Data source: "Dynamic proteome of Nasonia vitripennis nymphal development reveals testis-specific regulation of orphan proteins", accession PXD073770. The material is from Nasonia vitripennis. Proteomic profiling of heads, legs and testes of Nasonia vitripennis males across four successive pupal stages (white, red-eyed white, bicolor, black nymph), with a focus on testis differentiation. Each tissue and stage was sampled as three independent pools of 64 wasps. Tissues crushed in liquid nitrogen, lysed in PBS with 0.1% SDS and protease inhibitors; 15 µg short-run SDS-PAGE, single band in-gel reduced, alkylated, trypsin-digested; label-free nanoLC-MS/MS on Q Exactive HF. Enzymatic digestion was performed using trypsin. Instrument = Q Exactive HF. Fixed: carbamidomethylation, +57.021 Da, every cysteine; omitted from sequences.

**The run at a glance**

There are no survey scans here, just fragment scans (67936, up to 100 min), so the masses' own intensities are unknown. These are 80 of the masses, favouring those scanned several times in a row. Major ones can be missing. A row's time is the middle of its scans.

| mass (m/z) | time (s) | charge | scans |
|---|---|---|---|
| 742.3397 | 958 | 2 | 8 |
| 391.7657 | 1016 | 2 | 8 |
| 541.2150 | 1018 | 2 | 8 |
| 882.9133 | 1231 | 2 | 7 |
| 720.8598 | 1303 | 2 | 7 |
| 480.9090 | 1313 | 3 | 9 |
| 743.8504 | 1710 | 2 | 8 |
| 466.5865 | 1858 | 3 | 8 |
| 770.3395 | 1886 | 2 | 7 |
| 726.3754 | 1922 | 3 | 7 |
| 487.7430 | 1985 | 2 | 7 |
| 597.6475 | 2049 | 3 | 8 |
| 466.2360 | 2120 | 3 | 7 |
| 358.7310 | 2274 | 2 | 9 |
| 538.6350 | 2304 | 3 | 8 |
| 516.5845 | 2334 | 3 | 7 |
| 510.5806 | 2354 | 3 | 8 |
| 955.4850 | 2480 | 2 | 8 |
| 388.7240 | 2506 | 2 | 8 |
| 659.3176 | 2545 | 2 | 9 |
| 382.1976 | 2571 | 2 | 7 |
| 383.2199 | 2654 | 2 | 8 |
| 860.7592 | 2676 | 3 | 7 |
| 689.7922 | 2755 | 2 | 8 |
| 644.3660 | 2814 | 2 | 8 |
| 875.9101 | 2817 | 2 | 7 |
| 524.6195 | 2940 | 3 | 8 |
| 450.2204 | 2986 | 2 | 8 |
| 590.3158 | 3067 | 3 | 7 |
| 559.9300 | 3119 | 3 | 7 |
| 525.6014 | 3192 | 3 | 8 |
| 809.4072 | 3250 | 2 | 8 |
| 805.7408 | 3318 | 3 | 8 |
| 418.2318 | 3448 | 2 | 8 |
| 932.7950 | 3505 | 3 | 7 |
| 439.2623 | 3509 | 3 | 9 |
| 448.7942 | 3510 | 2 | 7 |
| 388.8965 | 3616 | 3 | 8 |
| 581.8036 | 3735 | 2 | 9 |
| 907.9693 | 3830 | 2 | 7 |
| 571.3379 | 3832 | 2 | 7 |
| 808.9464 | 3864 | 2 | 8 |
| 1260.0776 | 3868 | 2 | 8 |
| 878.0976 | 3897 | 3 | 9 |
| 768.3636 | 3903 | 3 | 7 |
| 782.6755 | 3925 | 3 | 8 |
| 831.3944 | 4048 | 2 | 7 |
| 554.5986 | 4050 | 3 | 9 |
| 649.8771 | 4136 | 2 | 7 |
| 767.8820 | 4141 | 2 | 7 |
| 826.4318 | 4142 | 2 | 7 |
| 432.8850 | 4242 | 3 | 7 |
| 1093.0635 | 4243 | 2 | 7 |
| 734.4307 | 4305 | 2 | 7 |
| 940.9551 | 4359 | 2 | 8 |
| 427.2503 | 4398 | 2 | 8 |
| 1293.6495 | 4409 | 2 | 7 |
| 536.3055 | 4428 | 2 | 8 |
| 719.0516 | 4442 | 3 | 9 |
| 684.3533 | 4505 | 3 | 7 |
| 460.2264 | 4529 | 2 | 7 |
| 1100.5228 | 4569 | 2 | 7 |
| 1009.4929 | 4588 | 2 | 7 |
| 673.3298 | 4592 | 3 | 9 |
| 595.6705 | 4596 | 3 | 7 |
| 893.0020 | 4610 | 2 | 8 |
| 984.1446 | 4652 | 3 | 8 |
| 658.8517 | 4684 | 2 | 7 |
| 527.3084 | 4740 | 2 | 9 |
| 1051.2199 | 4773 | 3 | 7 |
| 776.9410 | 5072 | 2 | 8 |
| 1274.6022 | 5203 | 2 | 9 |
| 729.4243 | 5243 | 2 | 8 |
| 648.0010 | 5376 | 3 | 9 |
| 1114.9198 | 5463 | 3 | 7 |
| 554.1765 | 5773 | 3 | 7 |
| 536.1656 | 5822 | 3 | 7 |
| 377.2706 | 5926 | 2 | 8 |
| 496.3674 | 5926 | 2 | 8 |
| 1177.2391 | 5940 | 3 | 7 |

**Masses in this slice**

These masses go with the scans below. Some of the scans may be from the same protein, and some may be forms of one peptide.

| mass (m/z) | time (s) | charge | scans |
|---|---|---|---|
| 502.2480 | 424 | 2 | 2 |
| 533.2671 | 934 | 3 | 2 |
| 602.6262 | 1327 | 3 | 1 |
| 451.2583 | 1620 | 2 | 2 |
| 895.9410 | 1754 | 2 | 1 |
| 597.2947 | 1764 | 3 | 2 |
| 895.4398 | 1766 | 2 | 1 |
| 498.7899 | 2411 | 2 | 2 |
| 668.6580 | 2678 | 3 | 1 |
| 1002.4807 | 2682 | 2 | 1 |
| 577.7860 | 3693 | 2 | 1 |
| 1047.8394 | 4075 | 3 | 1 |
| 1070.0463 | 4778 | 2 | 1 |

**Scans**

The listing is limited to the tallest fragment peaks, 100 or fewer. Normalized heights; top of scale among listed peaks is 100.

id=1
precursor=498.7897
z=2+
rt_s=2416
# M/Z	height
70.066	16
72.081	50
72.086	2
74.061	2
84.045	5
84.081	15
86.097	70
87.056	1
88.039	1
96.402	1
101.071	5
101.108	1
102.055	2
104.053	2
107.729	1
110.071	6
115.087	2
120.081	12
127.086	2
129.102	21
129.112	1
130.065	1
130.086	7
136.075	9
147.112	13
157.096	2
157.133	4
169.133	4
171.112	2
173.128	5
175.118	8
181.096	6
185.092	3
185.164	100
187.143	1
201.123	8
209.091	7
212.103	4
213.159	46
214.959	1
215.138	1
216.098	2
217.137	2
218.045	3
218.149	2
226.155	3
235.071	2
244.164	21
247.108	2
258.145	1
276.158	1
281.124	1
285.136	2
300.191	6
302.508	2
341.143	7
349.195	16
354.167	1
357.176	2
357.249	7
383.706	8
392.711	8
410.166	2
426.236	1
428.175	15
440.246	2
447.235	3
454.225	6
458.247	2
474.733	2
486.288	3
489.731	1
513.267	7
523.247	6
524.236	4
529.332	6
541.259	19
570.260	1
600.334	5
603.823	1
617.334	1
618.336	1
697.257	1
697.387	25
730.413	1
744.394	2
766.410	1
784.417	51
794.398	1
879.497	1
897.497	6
Annotation: 147.112 [y(1) +K], 244.164 [y(2) +P], 357.249 [y(3) +L], 486.288 [y(4) +E], 600.334 [y(5) +N], 697.387 [y(6) +P], 349.195 [y(6)^2], 784.417 [y(7) +S], 392.711 [y(7)^2], 897.497 [y(8) +L], 213.159 [b(2) +VL], 300.191 [b(3) +S], 129.102 [y(1)-H2O], 130.086 [y(1)-NH3], 226.155 [y(2)-H2O], 766.410 [y(7)-H2O], 383.706 [y(7)-H2O^2], 879.497 [y(8)-H2O], 440.246 [y(8)-H2O^2], 185.164 [a(2)], 157.096 [SP-CO internal], 173.128 [LS-CO internal], 185.092 [SP internal], 201.123 [LS internal], 212.103 [PN internal], 341.143 [PNE internal], 357.176 [NEL internal], 428.175 [SPNE internal], 454.225 [PNEL internal], 70.066 [Imm-P], 72.081 [Imm-V], 84.045 [Imm-E-H2O], 84.081 [Imm-K-NH3], 86.097 [Imm-L/I], 87.056 [Imm-N], 101.108 [Imm-K], 102.055 [Imm-E]
Proposed peptides: {"VLSPNELPK": "almost certain, 99%"}
Protein: Zasp-like motif domain-containing protein (A0A7M6UDN7)

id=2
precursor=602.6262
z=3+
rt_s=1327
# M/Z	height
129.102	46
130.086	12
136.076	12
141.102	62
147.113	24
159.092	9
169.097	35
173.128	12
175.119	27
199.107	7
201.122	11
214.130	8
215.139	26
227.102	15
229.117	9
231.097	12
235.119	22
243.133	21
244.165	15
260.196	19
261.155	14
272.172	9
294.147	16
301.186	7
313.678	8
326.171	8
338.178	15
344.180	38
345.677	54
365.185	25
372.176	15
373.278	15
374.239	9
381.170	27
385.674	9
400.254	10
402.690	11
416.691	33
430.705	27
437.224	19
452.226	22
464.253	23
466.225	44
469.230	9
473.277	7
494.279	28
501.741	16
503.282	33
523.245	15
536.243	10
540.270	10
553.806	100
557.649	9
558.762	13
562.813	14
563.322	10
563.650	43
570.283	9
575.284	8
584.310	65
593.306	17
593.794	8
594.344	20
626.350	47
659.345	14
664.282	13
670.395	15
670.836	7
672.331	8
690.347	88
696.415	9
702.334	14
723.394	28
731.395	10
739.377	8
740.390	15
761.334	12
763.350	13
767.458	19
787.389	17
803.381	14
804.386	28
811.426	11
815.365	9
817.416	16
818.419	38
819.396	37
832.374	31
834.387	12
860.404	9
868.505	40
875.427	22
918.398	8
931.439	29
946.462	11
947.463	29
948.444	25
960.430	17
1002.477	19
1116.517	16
Annotation: 147.113 [y(1) +K], 294.147 [y(2) +M[+15.9949]], 365.185 [y(3) +A], 464.253 [y(4) +V], 690.347 [y(6) +PE], 345.677 [y(6)^2], 804.386 [y(7) +N], 875.427 [y(8) +A], 702.334 [y(12)^2], 819.396 [y(14)^2 +PH], 169.097 [b(2) +AP], 540.270 [b(5) +PHH], 832.374 [b(7) +YE], 416.691 [b(7)^2], 931.439 [b(8) +V], 466.225 [b(8)^2], 1002.477 [b(9) +A], 501.741 [b(9)^2], 1116.517 [b(10) +N], 558.762 [b(10)^2], 129.102 [y(1)-H2O], 130.086 [y(1)-NH3], 301.186 [y(3)-CH4SO], 400.254 [y(4)-CH4SO], 575.284 [y(5)-H2O], 626.350 [y(6)-CH4SO], 672.331 [y(6)-H2O], 313.678 [y(6)-CH4SO^2], 740.390 [y(7)-CH4SO], 811.426 [y(8)-CH4SO], 787.389 [y(14)-CH4SO^2], 141.102 [a(2)], 326.171 [PEV internal], 372.176 [PHH internal], 469.230 [PPHH internal], 664.282 [PHHYE internal], 761.334 [PPHHYE internal], 763.350 [PHHYEV internal], 136.076 [Imm-Y]
Proposed peptides: {"APPHHYEVANPEVAM[+15.9949]K": "almost certain, 99%"}
Protein: Zasp-like motif domain-containing protein (A0A7M6UDN7)

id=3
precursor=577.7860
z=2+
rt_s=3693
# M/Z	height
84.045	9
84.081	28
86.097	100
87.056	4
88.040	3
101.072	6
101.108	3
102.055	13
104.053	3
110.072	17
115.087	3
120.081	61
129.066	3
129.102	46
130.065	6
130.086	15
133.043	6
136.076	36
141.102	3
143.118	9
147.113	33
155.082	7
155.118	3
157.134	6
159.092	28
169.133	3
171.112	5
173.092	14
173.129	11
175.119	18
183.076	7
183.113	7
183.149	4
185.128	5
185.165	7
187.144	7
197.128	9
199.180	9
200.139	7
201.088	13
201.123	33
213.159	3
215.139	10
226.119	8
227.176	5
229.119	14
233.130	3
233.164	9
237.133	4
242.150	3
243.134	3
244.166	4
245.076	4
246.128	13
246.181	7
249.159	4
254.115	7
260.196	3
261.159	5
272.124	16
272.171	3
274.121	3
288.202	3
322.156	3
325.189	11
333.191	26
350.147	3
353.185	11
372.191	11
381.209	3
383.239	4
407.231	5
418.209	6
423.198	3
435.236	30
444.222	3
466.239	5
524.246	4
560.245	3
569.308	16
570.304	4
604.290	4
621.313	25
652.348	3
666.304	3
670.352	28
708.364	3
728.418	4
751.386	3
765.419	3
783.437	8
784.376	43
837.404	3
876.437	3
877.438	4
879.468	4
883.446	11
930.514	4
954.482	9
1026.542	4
Annotation: 175.119 [y(1) +R], 435.236 [y(3) +PY], 621.313 [y(4) +W], 784.376 [y(5) +Y], 883.446 [y(6) +V], 954.482 [y(7) +A], 201.088 [b(2) +EA], 272.124 [b(3) +A], 418.209 [y(3)-NH3], 604.290 [y(4)-NH3], 183.076 [b(2)-H2O], 254.115 [b(3)-H2O], 353.185 [b(4)-H2O], 102.055 [a(1)], 173.092 [a(2)], 242.150 [AAV internal], 84.045 [Imm-E-H2O], 136.076 [Imm-Y], 159.092 [Imm-W]
Proposed peptides: {"EAAVYWPYR": "almost certain, 99%"}
Protein: Zasp-like motif domain-containing protein (A0A7M6UDN7)

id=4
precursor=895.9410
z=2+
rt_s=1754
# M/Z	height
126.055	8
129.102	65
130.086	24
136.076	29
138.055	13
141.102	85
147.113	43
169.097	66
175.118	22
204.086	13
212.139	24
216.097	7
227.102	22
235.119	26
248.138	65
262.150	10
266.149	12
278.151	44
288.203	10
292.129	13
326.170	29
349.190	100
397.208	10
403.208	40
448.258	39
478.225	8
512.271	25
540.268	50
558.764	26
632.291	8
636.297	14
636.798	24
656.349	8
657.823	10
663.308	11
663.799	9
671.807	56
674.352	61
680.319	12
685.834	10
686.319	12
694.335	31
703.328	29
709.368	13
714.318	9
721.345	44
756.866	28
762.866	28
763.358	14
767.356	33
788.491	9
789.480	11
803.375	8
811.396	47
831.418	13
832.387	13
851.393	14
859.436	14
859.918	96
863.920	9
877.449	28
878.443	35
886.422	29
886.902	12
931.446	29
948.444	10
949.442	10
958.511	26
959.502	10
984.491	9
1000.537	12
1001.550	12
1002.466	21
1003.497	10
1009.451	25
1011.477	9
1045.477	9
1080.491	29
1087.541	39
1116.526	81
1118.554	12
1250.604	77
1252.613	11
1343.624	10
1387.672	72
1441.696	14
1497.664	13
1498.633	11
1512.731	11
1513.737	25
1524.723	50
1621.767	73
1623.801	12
Annotation: 147.113 [y(1) +K], 278.151 [y(2) +M], 349.190 [y(3) +A], 448.258 [y(4) +V], 674.352 [y(6) +PE], 859.436 [y(8) +AN], 958.511 [y(9) +V], 1087.541 [y(10) +E], 1250.604 [y(11) +Y], 1387.672 [y(12) +H], 694.335 [y(12)^2], 1524.723 [y(13) +H], 762.866 [y(13)^2], 1621.767 [y(14) +P], 811.396 [y(14)^2], 859.918 [y(15)^2 +P], 169.097 [b(2) +AP], 266.149 [b(3) +P], 403.208 [b(4) +H], 540.268 [b(5) +H], 703.328 [b(6) +Y], 931.446 [b(8) +EV], 1002.466 [b(9) +A], 1116.526 [b(10) +N], 558.764 [b(10)^2], 671.807 [b(12)^2 +PE], 1441.696 [b(13) +V], 721.345 [b(13)^2], 1512.731 [b(14) +A], 756.866 [b(14)^2], 129.102 [y(1)-H2O], 130.086 [y(1)-NH3], 656.349 [y(6)-H2O], 685.834 [y(12)-NH3^2], 851.393 [y(15)-NH3^2], 248.138 [b(3)-H2O], 663.308 [b(12)-NH3^2], 141.102 [a(2)], 512.271 [a(5)], 886.422 [precursor-H2O^2], 227.102 [PE internal], 235.119 [PH internal], 326.170 [PEV internal], 397.208 [PEVA internal], 632.291 [PPHHY internal], 136.076 [Imm-Y], 1513.737 [b(14) iso1]
Proposed peptides: {"APPHHYEVANPEVAMK as its M+1 isotope": "almost certain, 99%"}
Protein: Zasp-like motif domain-containing protein (A0A7M6UDN7)

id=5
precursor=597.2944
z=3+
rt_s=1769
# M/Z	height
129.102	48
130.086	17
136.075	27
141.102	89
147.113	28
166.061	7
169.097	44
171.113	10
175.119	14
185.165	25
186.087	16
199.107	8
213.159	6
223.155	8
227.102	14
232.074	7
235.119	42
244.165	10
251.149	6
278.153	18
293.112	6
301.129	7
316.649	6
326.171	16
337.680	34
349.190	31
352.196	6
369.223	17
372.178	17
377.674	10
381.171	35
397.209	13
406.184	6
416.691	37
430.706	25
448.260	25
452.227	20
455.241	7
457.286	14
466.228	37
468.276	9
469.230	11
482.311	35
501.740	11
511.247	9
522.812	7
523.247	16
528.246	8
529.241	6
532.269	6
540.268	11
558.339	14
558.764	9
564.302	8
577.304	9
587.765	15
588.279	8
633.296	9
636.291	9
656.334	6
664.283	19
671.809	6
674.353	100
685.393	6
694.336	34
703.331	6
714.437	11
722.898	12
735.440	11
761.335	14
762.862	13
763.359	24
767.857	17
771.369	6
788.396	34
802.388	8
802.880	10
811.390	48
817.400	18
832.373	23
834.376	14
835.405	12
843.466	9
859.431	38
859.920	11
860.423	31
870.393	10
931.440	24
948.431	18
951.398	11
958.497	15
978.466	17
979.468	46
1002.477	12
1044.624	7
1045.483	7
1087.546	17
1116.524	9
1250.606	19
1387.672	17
Relative to scan 2, this peptide measures about 16.00 Da lighter. Shared peaks include scan 2's b(7)^2, b(8), b(8)^2, b(9), b(9)^2, b(10), b(10)^2 and y(1). Shifted by that mass, divided by the ion's charge: scan 2's y(2) to 278.153, y(3) to 349.190, y(4) to 448.260, y(6) to 674.353, y(6)^2 to 337.680.
Annotation: 147.113 [y(1) +K], 278.153 [y(2) +M], 349.190 [y(3) +A], 448.260 [y(4) +V], 577.304 [y(5) +E], 674.353 [y(6) +P], 337.680 [y(6)^2], 788.396 [y(7) +N], 859.431 [y(8) +A], 958.497 [y(9) +V], 1087.546 [y(10) +E], 1250.606 [y(11) +Y], 1387.672 [y(12) +H], 694.336 [y(12)^2], 762.862 [y(13)^2 +H], 811.390 [y(14)^2 +P], 859.920 [y(15)^2 +P], 169.097 [b(2) +AP], 540.268 [b(5) +PHH], 703.331 [b(6) +Y], 832.373 [b(7) +E], 416.691 [b(7)^2], 931.440 [b(8) +V], 466.228 [b(8)^2], 1002.477 [b(9) +A], 501.740 [b(9)^2], 1116.524 [b(10) +N], 558.764 [b(10)^2], 671.809 [b(12)^2 +PE], 129.102 [y(1)-H2O], 130.086 [y(1)-NH3], 771.369 [y(7)-NH3], 802.388 [y(14)-H2O^2], 802.880 [y(14)-NH3^2], 141.102 [a(2)], 171.113 [VA internal], 186.087 [AN internal], 199.107 [PE-CO internal], 227.102 [PE internal], 235.119 [PH internal], 293.112 [YE internal], 301.129 [HY internal], 326.171 [PEV internal], 372.178 [PHH internal], 397.209 [PEVA internal], 469.230 [PPHH internal], 528.246 [PEVAM internal], 529.241 [HYEV internal], 664.283 [PHHYE internal], 761.335 [PPHHYE internal], 136.075 [Imm-Y], 763.359 [y(13)^2 iso1]
Proposed peptides: {"APPHHYEVANPEVAMK": "almost certain, 99%"}
Protein: Zasp-like motif domain-containing protein (A0A7M6UDN7)

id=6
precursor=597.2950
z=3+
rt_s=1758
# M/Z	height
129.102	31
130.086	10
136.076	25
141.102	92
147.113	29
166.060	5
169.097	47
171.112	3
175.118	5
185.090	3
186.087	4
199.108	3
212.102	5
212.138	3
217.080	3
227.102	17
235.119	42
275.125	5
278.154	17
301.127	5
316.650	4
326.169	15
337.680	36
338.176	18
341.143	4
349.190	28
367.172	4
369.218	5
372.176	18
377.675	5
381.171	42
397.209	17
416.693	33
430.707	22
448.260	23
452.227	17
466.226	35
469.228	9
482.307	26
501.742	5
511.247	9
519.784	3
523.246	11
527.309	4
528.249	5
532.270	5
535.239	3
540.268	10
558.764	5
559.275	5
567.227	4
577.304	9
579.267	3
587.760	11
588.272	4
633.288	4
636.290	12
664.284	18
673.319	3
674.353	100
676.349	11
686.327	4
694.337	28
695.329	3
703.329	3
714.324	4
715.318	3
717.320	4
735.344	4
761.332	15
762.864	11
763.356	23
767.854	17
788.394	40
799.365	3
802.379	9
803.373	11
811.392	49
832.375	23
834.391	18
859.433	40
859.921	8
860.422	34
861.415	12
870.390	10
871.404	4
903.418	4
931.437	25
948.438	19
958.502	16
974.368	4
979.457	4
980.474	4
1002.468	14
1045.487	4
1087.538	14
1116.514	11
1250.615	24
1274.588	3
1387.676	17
The same precursor as scan 5 and at about the same time. The peaks in common include scan 5's y(9), y(10), y(11), y(12), y(12)^2, y(13)^2, y(14)^2 and y(15)^2.
Annotation: 147.113 [y(1) +K], 278.154 [y(2) +M], 349.190 [y(3) +A], 448.260 [y(4) +V], 577.304 [y(5) +E], 674.353 [y(6) +P], 337.680 [y(6)^2], 788.394 [y(7) +N], 859.433 [y(8) +A], 958.502 [y(9) +V], 1087.538 [y(10) +E], 1250.615 [y(11) +Y], 1387.676 [y(12) +H], 694.337 [y(12)^2], 762.864 [y(13)^2 +H], 811.392 [y(14)^2 +P], 859.921 [y(15)^2 +P], 169.097 [b(2) +AP], 540.268 [b(5) +PHH], 703.329 [b(6) +Y], 832.375 [b(7) +E], 416.693 [b(7)^2], 931.437 [b(8) +V], 466.226 [b(8)^2], 1002.468 [b(9) +A], 501.742 [b(9)^2], 1116.514 [b(10) +N], 558.764 [b(10)^2], 129.102 [y(1)-H2O], 130.086 [y(1)-NH3], 802.379 [y(14)-H2O^2], 141.102 [a(2)], 171.112 [VA internal], 186.087 [AN internal], 199.108 [PE-CO internal], 212.102 [NP internal], 227.102 [PE internal], 235.119 [PH internal], 275.125 [HH internal], 301.127 [HY internal], 326.169 [PEV internal], 341.143 [NPE internal], 372.176 [PHH internal], 397.209 [PEVA internal], 469.228 [PPHH internal], 528.249 [PEVAM internal], 535.239 [PHHY internal], 567.227 [HHYE internal], 664.284 [PHHYE internal], 761.332 [PPHHYE internal], 763.356 [PHHYEV internal], 136.076 [Imm-Y]
Proposed peptides: {"APPHHYEVANPEVAMK": "almost certain, 99%"}
Protein: Zasp-like motif domain-containing protein (A0A7M6UDN7)

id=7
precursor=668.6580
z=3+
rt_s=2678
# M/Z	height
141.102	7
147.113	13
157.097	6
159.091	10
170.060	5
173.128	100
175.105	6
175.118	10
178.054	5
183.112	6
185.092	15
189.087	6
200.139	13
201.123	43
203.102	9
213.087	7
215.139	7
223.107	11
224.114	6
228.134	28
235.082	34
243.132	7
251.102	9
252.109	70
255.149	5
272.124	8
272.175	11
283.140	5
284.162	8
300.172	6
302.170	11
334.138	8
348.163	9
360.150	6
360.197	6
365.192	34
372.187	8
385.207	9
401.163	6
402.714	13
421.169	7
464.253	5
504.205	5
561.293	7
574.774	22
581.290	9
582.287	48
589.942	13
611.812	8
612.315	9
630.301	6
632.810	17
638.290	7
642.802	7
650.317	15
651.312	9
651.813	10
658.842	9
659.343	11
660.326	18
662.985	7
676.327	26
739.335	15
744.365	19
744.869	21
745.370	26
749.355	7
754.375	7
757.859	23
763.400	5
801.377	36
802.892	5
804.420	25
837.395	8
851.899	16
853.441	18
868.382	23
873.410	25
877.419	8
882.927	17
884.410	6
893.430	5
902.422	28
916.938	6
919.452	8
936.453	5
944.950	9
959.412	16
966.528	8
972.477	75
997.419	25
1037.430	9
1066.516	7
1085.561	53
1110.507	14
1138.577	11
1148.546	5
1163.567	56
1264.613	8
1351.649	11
Annotation: 147.113 [y(1) +K], 804.420 [y(7)], 402.714 [y(7)^2], 919.452 [y(8) +D], 1066.516 [y(9) +F], 1163.567 [y(10) +P], 582.287 [y(10)^2], 1264.613 [y(11) +T], 632.810 [y(11)^2], 1351.649 [y(12) +S], 676.327 [y(12)^2], 757.859 [y(13)^2 +Y], 801.377 [y(14)^2 +S], 851.899 [y(15)^2 +T], 902.422 [y(16)^2 +T], 201.123 [b(2) +SL], 302.170 [b(3) +T], 183.112 [b(2)-H2O], 284.162 [b(3)-H2O], 385.207 [b(4)-H2O], 173.128 [a(2)], 662.985 [precursor-NH3^3]
Proposed peptides: {"SLTTSYSTPFDSRPTSEK": "almost certain, 99%"}
Protein: Zasp-like motif domain-containing protein (A0A7M6UDN7)
Looks chimeric with: ATQAIVVDTTYR (2+), giving 175.118 [y(1)], 372.187 [b(4)], 754.375 [y(6)], 853.441 [y(7)], 966.528 [y(8)]

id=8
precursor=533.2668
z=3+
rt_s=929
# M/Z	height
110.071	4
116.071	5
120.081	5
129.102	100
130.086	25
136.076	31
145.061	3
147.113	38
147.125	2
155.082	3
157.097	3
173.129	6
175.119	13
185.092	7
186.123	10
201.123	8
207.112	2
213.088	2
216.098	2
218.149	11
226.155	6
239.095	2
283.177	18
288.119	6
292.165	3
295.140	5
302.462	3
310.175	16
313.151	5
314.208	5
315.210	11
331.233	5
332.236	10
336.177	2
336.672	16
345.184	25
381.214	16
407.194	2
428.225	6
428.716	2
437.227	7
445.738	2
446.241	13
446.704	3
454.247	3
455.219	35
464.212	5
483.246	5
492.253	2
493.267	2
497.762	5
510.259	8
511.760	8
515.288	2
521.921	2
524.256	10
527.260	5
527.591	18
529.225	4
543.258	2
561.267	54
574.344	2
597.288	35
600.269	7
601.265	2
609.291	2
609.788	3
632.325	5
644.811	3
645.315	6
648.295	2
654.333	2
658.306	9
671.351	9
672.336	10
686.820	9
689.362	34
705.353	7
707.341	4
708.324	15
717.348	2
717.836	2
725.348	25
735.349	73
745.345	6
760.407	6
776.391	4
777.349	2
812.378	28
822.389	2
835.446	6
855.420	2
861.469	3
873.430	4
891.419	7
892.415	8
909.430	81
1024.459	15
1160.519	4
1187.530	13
Annotation: 147.113 [y(1) +K], 310.175 [y(2) +Y], 381.214 [y(3) +A], 510.259 [y(4) +E], 597.288 [y(5) +S], 725.348 [y(6) +Q], 812.378 [y(7) +S], 909.430 [y(8) +P], 455.219 [y(8)^2], 1024.459 [y(9) +D], 1187.530 [y(10) +Y], 658.306 [y(11)^2 +K], 686.820 [y(12)^2 +G], 735.349 [y(13)^2 +P], 226.155 [b(2) +KP], 283.177 [b(3) +G], 689.362 [b(6) +KYD], 345.184 [b(6)^2], 437.227 [b(8)^2 +PS], 609.291 [b(11)^2 +QSE], 644.811 [b(12)^2 +A], 129.102 [y(1)-H2O], 130.086 [y(1)-NH3], 292.165 [y(2)-H2O], 707.341 [y(6)-H2O], 708.324 [y(6)-NH3], 891.419 [y(8)-H2O], 446.704 [y(8)-NH3^2], 671.351 [b(6)-H2O], 672.336 [b(6)-NH3], 336.177 [b(6)-H2O^2], 336.672 [b(6)-NH3^2], 428.225 [b(8)-H2O^2], 428.716 [b(8)-NH3^2], 717.836 [b(13)-NH3^2], 527.260 [precursor-H2O^3], 527.591 [precursor-NH3^3], 155.082 [PG internal], 157.097 [PS-CO internal], 185.092 [PS internal], 186.123 [GK internal], 213.088 [DP internal], 216.098 [SQ internal], 288.119 [SEA internal], 295.140 [PSQ-H2O internal], 313.151 [PSQ internal], 407.194 [KYD internal], 446.241 [PGKY internal], 464.212 [GKYD internal], 529.225 [PSQSE internal], 561.267 [PGKYD internal], 136.076 [Imm-Y], 609.788 [b(11)^2 iso1], 892.415 [y(8)-H2O iso1]
Proposed peptides: {"KPGKYDPSQSEAYK": "almost certain, 99%"}
Protein: Zasp-like motif domain-containing protein (A0A7M6UDN7)

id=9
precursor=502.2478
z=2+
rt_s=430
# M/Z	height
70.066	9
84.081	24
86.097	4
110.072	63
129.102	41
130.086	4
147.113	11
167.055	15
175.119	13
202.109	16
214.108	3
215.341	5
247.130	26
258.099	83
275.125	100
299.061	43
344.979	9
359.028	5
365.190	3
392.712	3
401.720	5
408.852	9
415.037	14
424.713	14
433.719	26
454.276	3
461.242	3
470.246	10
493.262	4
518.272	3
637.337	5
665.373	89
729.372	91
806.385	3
Annotation: 175.119 [y(1) +R], 518.272 [y(4) +PM[+15.9949]V], 729.372 [y(6) +PN], 365.190 [y(6)^2], 433.719 [y(7)^2 +H], 275.125 [b(2) +HH], 454.276 [y(4)-CH4SO], 665.373 [y(6)-CH4SO], 401.720 [y(7)-CH4SO^2], 247.130 [a(2)], 470.246 [precursor-CH4SO^2], 70.066 [Imm-P], 110.072 [Imm-H]
Proposed peptides: {"HHPNPM[+15.9949]VR": "almost certain, 98%"}
Protein: Zasp-like motif domain-containing protein (A0A7M6UDN7)

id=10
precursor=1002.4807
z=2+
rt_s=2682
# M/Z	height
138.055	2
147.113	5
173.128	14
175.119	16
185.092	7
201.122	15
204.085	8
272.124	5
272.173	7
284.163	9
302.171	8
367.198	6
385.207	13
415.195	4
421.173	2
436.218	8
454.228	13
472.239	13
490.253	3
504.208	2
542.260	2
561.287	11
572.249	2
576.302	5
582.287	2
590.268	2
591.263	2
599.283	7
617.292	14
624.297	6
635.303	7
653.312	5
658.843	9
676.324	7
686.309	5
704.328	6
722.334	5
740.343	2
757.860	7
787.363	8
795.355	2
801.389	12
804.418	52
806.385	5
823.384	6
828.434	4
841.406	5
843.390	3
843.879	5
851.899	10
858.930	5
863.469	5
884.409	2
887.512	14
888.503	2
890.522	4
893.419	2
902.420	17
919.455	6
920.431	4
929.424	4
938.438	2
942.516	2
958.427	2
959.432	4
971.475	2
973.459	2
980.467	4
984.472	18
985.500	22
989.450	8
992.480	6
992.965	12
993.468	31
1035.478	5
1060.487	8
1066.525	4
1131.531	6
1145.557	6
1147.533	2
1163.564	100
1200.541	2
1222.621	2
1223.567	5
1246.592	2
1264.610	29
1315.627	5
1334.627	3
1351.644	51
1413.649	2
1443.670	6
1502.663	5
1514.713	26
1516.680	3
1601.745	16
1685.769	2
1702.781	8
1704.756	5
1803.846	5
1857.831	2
The same neutral mass as scan 7, in a different charge state and at about the same time. Recurring here: that scan's y(10), y(10)^2, y(11), y(12), y(12)^2, y(13)^2, y(15)^2 and y(16)^2.
Annotation: 147.113 [y(1) +K], 561.287 [y(5)], 804.418 [y(7) +SR], 919.455 [y(8) +D], 1066.525 [y(9) +F], 1163.564 [y(10) +P], 582.287 [y(10)^2], 1264.610 [y(11) +T], 1351.644 [y(12) +S], 676.324 [y(12)^2], 1514.713 [y(13) +Y], 757.860 [y(13)^2], 1601.745 [y(14) +S], 1702.781 [y(15) +T], 851.899 [y(15)^2], 1803.846 [y(16) +T], 902.420 [y(16)^2], 201.122 [b(2) +SL], 302.171 [b(3) +T], 490.253 [b(5) +TS], 653.312 [b(6) +Y], 740.343 [b(7) +S], 938.438 [b(9) +TP], 1200.541 [b(11) +FD], 1443.670 [b(13) +SR], 722.334 [b(13)^2], 1857.831 [b(17)], 929.424 [b(17)^2], 1145.557 [y(10)-H2O], 1246.592 [y(11)-H2O], 624.297 [y(11)-NH3^2], 1334.627 [y(12)-NH3], 1685.769 [y(15)-NH3], 843.390 [y(15)-NH3^2], 893.419 [y(16)-H2O^2], 284.163 [b(3)-H2O], 385.207 [b(4)-H2O], 472.239 [b(5)-H2O], 635.303 [b(6)-H2O], 823.384 [b(8)-H2O], 920.431 [b(9)-H2O], 173.128 [a(2)], 993.468 [precursor-H2O^2]
Proposed peptides: {"SLTTSYSTPFDSRPTSEK": "almost certain, 99%"}
Protein: Zasp-like motif domain-containing protein (A0A7M6UDN7)

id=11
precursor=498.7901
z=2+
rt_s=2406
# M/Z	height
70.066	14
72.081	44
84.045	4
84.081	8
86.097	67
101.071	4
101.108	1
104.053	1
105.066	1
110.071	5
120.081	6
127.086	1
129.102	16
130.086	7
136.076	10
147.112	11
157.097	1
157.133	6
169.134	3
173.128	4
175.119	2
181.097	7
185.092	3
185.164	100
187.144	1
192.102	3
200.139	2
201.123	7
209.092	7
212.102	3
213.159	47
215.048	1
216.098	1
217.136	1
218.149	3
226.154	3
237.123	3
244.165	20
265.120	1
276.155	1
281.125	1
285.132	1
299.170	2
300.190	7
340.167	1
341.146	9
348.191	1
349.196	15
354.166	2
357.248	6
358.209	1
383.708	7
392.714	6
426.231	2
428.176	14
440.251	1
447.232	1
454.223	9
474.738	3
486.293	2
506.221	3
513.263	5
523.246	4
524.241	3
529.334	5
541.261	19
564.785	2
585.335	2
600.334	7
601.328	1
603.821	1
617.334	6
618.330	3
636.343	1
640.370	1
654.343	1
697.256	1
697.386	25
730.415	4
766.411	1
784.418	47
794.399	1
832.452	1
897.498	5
The same precursor as scan 1 and at about the same time. Shared peaks include that scan's y(3), y(4), y(5), y(6), y(6)^2, y(7), y(7)^2 and y(8).
Annotation: 147.112 [y(1) +K], 244.165 [y(2) +P], 357.248 [y(3) +L], 486.293 [y(4) +E], 600.334 [y(5) +N], 697.386 [y(6) +P], 349.196 [y(6)^2], 784.418 [y(7) +S], 392.714 [y(7)^2], 897.498 [y(8) +L], 213.159 [b(2) +VL], 300.190 [b(3) +S], 129.102 [y(1)-H2O], 130.086 [y(1)-NH3], 226.154 [y(2)-H2O], 766.411 [y(7)-H2O], 383.708 [y(7)-H2O^2], 440.251 [y(8)-H2O^2], 832.452 [b(8)-H2O], 185.164 [a(2)], 157.097 [SP-CO internal], 173.128 [LS-CO internal], 185.092 [SP internal], 201.123 [LS internal], 212.102 [PN internal], 341.146 [PNE internal], 428.176 [SPNE internal], 70.066 [Imm-P], 72.081 [Imm-V], 84.045 [Imm-E-H2O], 84.081 [Imm-K-NH3], 86.097 [Imm-L/I], 101.108 [Imm-K]
Proposed peptides: {"VLSPNELPK": "almost certain, 99%"}
Protein: Zasp-like motif domain-containing protein (A0A7M6UDN7)

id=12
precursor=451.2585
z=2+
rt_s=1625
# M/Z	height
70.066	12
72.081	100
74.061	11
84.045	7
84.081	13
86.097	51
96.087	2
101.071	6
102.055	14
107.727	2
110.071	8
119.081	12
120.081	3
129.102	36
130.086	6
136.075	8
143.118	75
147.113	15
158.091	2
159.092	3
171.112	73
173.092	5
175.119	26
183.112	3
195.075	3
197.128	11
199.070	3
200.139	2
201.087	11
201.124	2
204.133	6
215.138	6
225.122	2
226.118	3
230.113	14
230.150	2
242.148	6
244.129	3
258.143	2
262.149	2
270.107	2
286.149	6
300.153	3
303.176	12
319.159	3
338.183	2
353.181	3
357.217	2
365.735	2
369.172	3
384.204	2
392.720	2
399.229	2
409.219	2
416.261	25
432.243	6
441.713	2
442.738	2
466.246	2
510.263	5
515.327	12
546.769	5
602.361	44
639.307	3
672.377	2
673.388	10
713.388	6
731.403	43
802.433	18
Annotation: 175.119 [y(1) +R], 303.176 [y(2) +Q], 416.261 [y(3) +L], 515.327 [y(4) +V], 602.361 [y(5) +S], 731.403 [y(6) +E], 802.433 [y(7) +A], 171.112 [b(2) +VA], 300.153 [b(3) +E], 158.091 [y(1)-NH3], 286.149 [y(2)-NH3], 399.229 [y(3)-NH3], 713.388 [y(6)-H2O], 392.720 [y(7)-H2O^2], 369.172 [b(4)-H2O], 143.118 [a(2)], 173.092 [AE-CO internal], 201.087 [AE internal], 242.148 [LQ internal], 72.081 [Imm-V], 84.045 [Imm-E-H2O], 86.097 [Imm-L/I], 101.071 [Imm-Q], 102.055 [Imm-E]
Proposed peptides: {"VAESVLQR": "almost certain, 99%"}
Protein: Zasp-like motif domain-containing protein (A0A7M6UDN7)

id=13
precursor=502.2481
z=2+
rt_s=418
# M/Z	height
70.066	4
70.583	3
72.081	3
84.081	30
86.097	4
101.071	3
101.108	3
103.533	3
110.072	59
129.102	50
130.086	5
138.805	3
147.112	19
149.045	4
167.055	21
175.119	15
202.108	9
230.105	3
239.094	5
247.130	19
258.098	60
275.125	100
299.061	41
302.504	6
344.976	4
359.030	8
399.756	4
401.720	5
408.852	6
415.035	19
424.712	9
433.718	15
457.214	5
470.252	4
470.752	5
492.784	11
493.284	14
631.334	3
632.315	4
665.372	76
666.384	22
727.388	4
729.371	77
Same precursor as scan 9 and at about the same time. The peaks in common include that scan's b(2), y(1), y(6) and y(7)^2.
Annotation: 175.119 [y(1) +R], 632.315 [y(5)], 729.371 [y(6) +P], 433.718 [y(7)^2 +H], 275.125 [b(2) +HH], 665.372 [y(6)-CH4SO], 401.720 [y(7)-CH4SO^2], 247.130 [a(2)], 470.252 [precursor-CH4SO^2], 70.066 [Imm-P], 72.081 [Imm-V], 110.072 [Imm-H]
Proposed peptides: {"HHPNPM[+15.9949]VR": "almost certain, 98%"}
Protein: Zasp-like motif domain-containing protein (A0A7M6UDN7)

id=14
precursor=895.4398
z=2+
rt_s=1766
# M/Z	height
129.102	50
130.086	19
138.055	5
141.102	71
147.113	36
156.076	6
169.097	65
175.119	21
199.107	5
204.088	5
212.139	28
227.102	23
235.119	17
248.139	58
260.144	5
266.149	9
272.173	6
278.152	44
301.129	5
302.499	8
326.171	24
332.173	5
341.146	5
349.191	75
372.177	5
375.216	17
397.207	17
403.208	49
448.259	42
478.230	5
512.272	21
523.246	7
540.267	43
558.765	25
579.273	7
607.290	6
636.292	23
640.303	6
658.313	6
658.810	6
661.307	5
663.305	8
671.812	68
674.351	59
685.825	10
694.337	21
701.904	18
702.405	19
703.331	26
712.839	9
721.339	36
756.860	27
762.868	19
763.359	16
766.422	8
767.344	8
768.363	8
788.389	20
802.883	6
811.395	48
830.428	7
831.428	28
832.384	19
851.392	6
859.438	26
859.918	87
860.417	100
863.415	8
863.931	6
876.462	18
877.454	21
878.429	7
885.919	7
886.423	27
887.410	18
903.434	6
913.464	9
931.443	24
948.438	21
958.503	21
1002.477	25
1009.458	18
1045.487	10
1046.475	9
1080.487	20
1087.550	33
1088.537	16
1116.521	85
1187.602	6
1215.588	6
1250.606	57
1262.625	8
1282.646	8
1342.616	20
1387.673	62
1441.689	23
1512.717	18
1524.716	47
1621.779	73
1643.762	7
The same neutral mass as scan 6, at another charge and at about the same time. Shared peaks include scan 6's y(9), y(10), y(11), y(12), y(12)^2, y(13)^2, y(14)^2 and y(15)^2.
Annotation: 147.113 [y(1) +K], 278.152 [y(2) +M], 349.191 [y(3) +A], 448.259 [y(4) +V], 674.351 [y(6) +PE], 788.389 [y(7) +N], 859.438 [y(8) +A], 958.503 [y(9) +V], 1087.550 [y(10) +E], 1250.606 [y(11) +Y], 1387.673 [y(12) +H], 694.337 [y(12)^2], 1524.716 [y(13) +H], 762.868 [y(13)^2], 1621.779 [y(14) +P], 811.395 [y(14)^2], 859.918 [y(15)^2 +P], 169.097 [b(2) +AP], 266.149 [b(3) +P], 403.208 [b(4) +H], 540.267 [b(5) +H], 703.331 [b(6) +Y], 931.443 [b(8) +EV], 1002.477 [b(9) +A], 1116.521 [b(10) +N], 558.765 [b(10)^2], 607.290 [b(11)^2 +P], 1342.616 [b(12) +E], 671.812 [b(12)^2], 1441.689 [b(13) +V], 721.339 [b(13)^2], 1512.717 [b(14) +A], 756.860 [b(14)^2], 1643.762 [b(15) +M], 129.102 [y(1)-H2O], 130.086 [y(1)-NH3], 260.144 [y(2)-H2O], 685.825 [y(12)-NH3^2], 802.883 [y(14)-NH3^2], 248.139 [b(3)-H2O], 663.305 [b(12)-NH3^2], 712.839 [b(13)-NH3^2], 141.102 [a(2)], 375.216 [a(4)], 512.272 [a(5)], 886.423 [precursor-H2O^2], 199.107 [PE-CO internal], 227.102 [PE internal], 235.119 [PH internal], 301.129 [HY internal], 326.171 [PEV internal], 332.173 [PPH internal], 341.146 [NPE internal], 372.177 [PHH internal], 397.207 [PEVA internal], 860.417 [y(15)^2 iso1]
Proposed peptides: {"APPHHYEVANPEVAMK": "almost certain, 99%"}
Protein: Zasp-like motif domain-containing protein (A0A7M6UDN7)

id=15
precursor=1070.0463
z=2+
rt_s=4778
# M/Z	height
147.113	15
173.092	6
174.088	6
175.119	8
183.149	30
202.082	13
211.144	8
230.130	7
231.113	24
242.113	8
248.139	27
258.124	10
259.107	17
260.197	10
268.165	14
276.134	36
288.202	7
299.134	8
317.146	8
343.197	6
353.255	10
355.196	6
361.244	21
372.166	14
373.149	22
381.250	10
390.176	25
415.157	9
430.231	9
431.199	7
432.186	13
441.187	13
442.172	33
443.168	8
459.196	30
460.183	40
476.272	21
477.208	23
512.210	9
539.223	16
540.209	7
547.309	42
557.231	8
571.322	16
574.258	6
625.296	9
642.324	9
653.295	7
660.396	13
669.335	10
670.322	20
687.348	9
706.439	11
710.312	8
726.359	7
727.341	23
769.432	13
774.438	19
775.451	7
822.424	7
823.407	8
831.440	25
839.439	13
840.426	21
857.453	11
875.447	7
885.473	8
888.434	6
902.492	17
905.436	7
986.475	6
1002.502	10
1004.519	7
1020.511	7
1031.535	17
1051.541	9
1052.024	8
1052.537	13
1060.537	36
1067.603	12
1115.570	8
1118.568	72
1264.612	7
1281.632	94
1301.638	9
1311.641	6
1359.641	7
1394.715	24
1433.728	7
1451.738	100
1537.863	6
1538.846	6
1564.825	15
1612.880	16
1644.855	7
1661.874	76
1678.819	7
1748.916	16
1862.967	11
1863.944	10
Annotation: 147.113 [y(1) +K], 260.197 [y(2) +I], 361.244 [y(3) +T], 476.272 [y(4) +D], 547.309 [y(5) +A], 660.396 [y(6) +I], 774.438 [y(7) +N], 902.492 [y(8) +Q], 1031.535 [y(9) +E], 1118.568 [y(10) +S], 1281.632 [y(11) +Y], 1394.715 [y(12) +L], 1451.738 [y(13) +G], 1564.825 [y(14) +I], 1661.874 [y(15) +P], 831.440 [y(15)^2], 1748.916 [y(16) +S], 1862.967 [y(17) +N], 276.134 [b(2) +QF], 390.176 [b(3) +N], 477.208 [b(4) +S], 574.258 [b(5) +P], 687.348 [b(6) +I], 857.453 [b(8) +GL], 1020.511 [b(9) +Y], 885.473 [y(8)-NH3], 1264.612 [y(11)-NH3], 1433.728 [y(13)-H2O], 1644.855 [y(15)-NH3], 258.124 [b(2)-H2O], 259.107 [b(2)-NH3], 372.166 [b(3)-H2O], 373.149 [b(3)-NH3], 459.196 [b(4)-H2O], 460.183 [b(4)-NH3], 557.231 [b(5)-NH3], 669.335 [b(6)-H2O], 670.322 [b(6)-NH3], 727.341 [b(7)-NH3], 839.439 [b(8)-H2O], 840.426 [b(8)-NH3], 1002.502 [b(9)-H2O], 248.139 [a(2)], 1060.537 [precursor-H2O^2], 174.088 [NS-CO internal], 183.149 [PI-CO internal], 202.082 [NS internal], 211.144 [PI internal], 268.165 [PIG internal], 299.134 [NSP internal], 355.196 [SPIG internal], 381.250 [PIGL internal]
Proposed peptides: {"QFNSPIGLYSEQNIADTIK as its M+1 isotope": "almost certain, 99%"}
Protein: Zasp-like motif domain-containing protein (A0A7M6UDN7)

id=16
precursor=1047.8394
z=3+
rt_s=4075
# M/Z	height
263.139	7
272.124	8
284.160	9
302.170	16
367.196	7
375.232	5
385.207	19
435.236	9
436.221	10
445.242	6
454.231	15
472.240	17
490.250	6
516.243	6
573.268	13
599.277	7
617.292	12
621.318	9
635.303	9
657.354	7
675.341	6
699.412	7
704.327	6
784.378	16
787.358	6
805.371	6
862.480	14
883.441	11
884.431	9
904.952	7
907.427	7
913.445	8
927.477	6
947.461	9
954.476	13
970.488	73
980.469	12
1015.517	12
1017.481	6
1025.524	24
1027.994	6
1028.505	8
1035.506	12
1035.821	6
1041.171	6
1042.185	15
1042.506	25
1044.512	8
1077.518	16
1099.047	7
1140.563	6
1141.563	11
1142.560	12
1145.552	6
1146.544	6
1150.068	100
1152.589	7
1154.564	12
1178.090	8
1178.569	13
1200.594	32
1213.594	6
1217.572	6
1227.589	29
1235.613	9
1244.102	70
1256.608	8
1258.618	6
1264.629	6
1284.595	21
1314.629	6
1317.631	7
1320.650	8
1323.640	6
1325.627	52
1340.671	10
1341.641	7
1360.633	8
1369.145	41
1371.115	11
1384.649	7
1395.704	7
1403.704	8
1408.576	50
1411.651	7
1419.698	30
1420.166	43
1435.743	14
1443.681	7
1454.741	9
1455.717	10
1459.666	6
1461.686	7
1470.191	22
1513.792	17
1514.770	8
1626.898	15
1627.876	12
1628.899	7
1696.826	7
Annotation: 435.236 [y(3) +PYR], 621.318 [y(4) +W], 784.378 [y(5) +Y], 883.441 [y(6) +V], 954.476 [y(7) +A], 1025.524 [y(8) +A], 1154.564 [y(9) +E], 1696.826 [y(14)], 970.488 [y(16)^2 +SR], 1027.994 [y(17)^2 +D], 1150.068 [y(19)^2 +PF], 1200.594 [y(20)^2 +T], 1244.102 [y(21)^2 +S], 1325.627 [y(22)^2 +Y], 1369.145 [y(23)^2 +S], 1419.698 [y(24)^2 +T], 1470.191 [y(25)^2 +T], 980.469 [y(25)^3], 302.170 [b(3) +SLT], 490.250 [b(5) +TS], 1443.681 [b(13)], 1178.569 [b(22)^2], 1264.629 [y(10)-H2O], 1141.563 [y(19)-NH3^2], 1360.633 [y(23)-NH3^2], 1461.686 [y(25)-NH3^2], 284.160 [b(3)-H2O], 385.207 [b(4)-H2O], 472.240 [b(5)-H2O], 635.303 [b(6)-H2O], 1041.171 [precursor-H2O^3], 263.139 [VY internal], 272.124 [EAA internal]
Proposed peptides: {"SLTTSYSTPFDSRPTSEKEAAVYWPYR as its M+2 isotope": "almost certain, 99%"}
Protein: Zasp-like motif domain-containing protein (A0A7M6UDN7)

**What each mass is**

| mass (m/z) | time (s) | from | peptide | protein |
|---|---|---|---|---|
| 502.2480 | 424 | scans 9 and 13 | HHPNPM[+15.9949]VR | Zasp-like motif domain-containing protein (A0A7M6UDN7) |
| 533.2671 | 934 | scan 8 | KPGKYDPSQSEAYK | Zasp-like motif domain-containing protein (A0A7M6UDN7) |
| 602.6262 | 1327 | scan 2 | APPHHYEVANPEVAM[+15.9949]K | Zasp-like motif domain-containing protein (A0A7M6UDN7) |
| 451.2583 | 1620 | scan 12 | VAESVLQR | Zasp-like motif domain-containing protein (A0A7M6UDN7) |
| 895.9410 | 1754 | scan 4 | APPHHYEVANPEVAMK as its M+1 isotope | Zasp-like motif domain-containing protein (A0A7M6UDN7) |
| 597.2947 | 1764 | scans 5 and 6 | APPHHYEVANPEVAMK | Zasp-like motif domain-containing protein (A0A7M6UDN7) |
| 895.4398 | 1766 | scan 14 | APPHHYEVANPEVAMK | Zasp-like motif domain-containing protein (A0A7M6UDN7) |
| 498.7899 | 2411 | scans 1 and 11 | VLSPNELPK | Zasp-like motif domain-containing protein (A0A7M6UDN7) |
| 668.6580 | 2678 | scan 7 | SLTTSYSTPFDSRPTSEK | Zasp-like motif domain-containing protein (A0A7M6UDN7) |
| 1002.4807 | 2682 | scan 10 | SLTTSYSTPFDSRPTSEK | Zasp-like motif domain-containing protein (A0A7M6UDN7) |
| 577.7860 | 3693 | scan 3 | EAAVYWPYR | Zasp-like motif domain-containing protein (A0A7M6UDN7) |
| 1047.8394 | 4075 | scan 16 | SLTTSYSTPFDSRPTSEKEAAVYWPYR as its M+2 isotope | Zasp-like motif domain-containing protein (A0A7M6UDN7) |
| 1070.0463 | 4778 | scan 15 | QFNSPIGLYSEQNIADTIK as its M+1 isotope | Zasp-like motif domain-containing protein (A0A7M6UDN7) |

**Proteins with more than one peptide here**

- Scans 1, 2, 3, 4, 5, 6, 7, 8, 9, 10, 11, 12, 13, 14, 15 and 16: 9 peptides of Zasp-like motif domain-containing protein (A0A7M6UDN7). These scans cover residues 7-33, 57-80, 83-99, 104-122 and 131-144 of its 216 residues.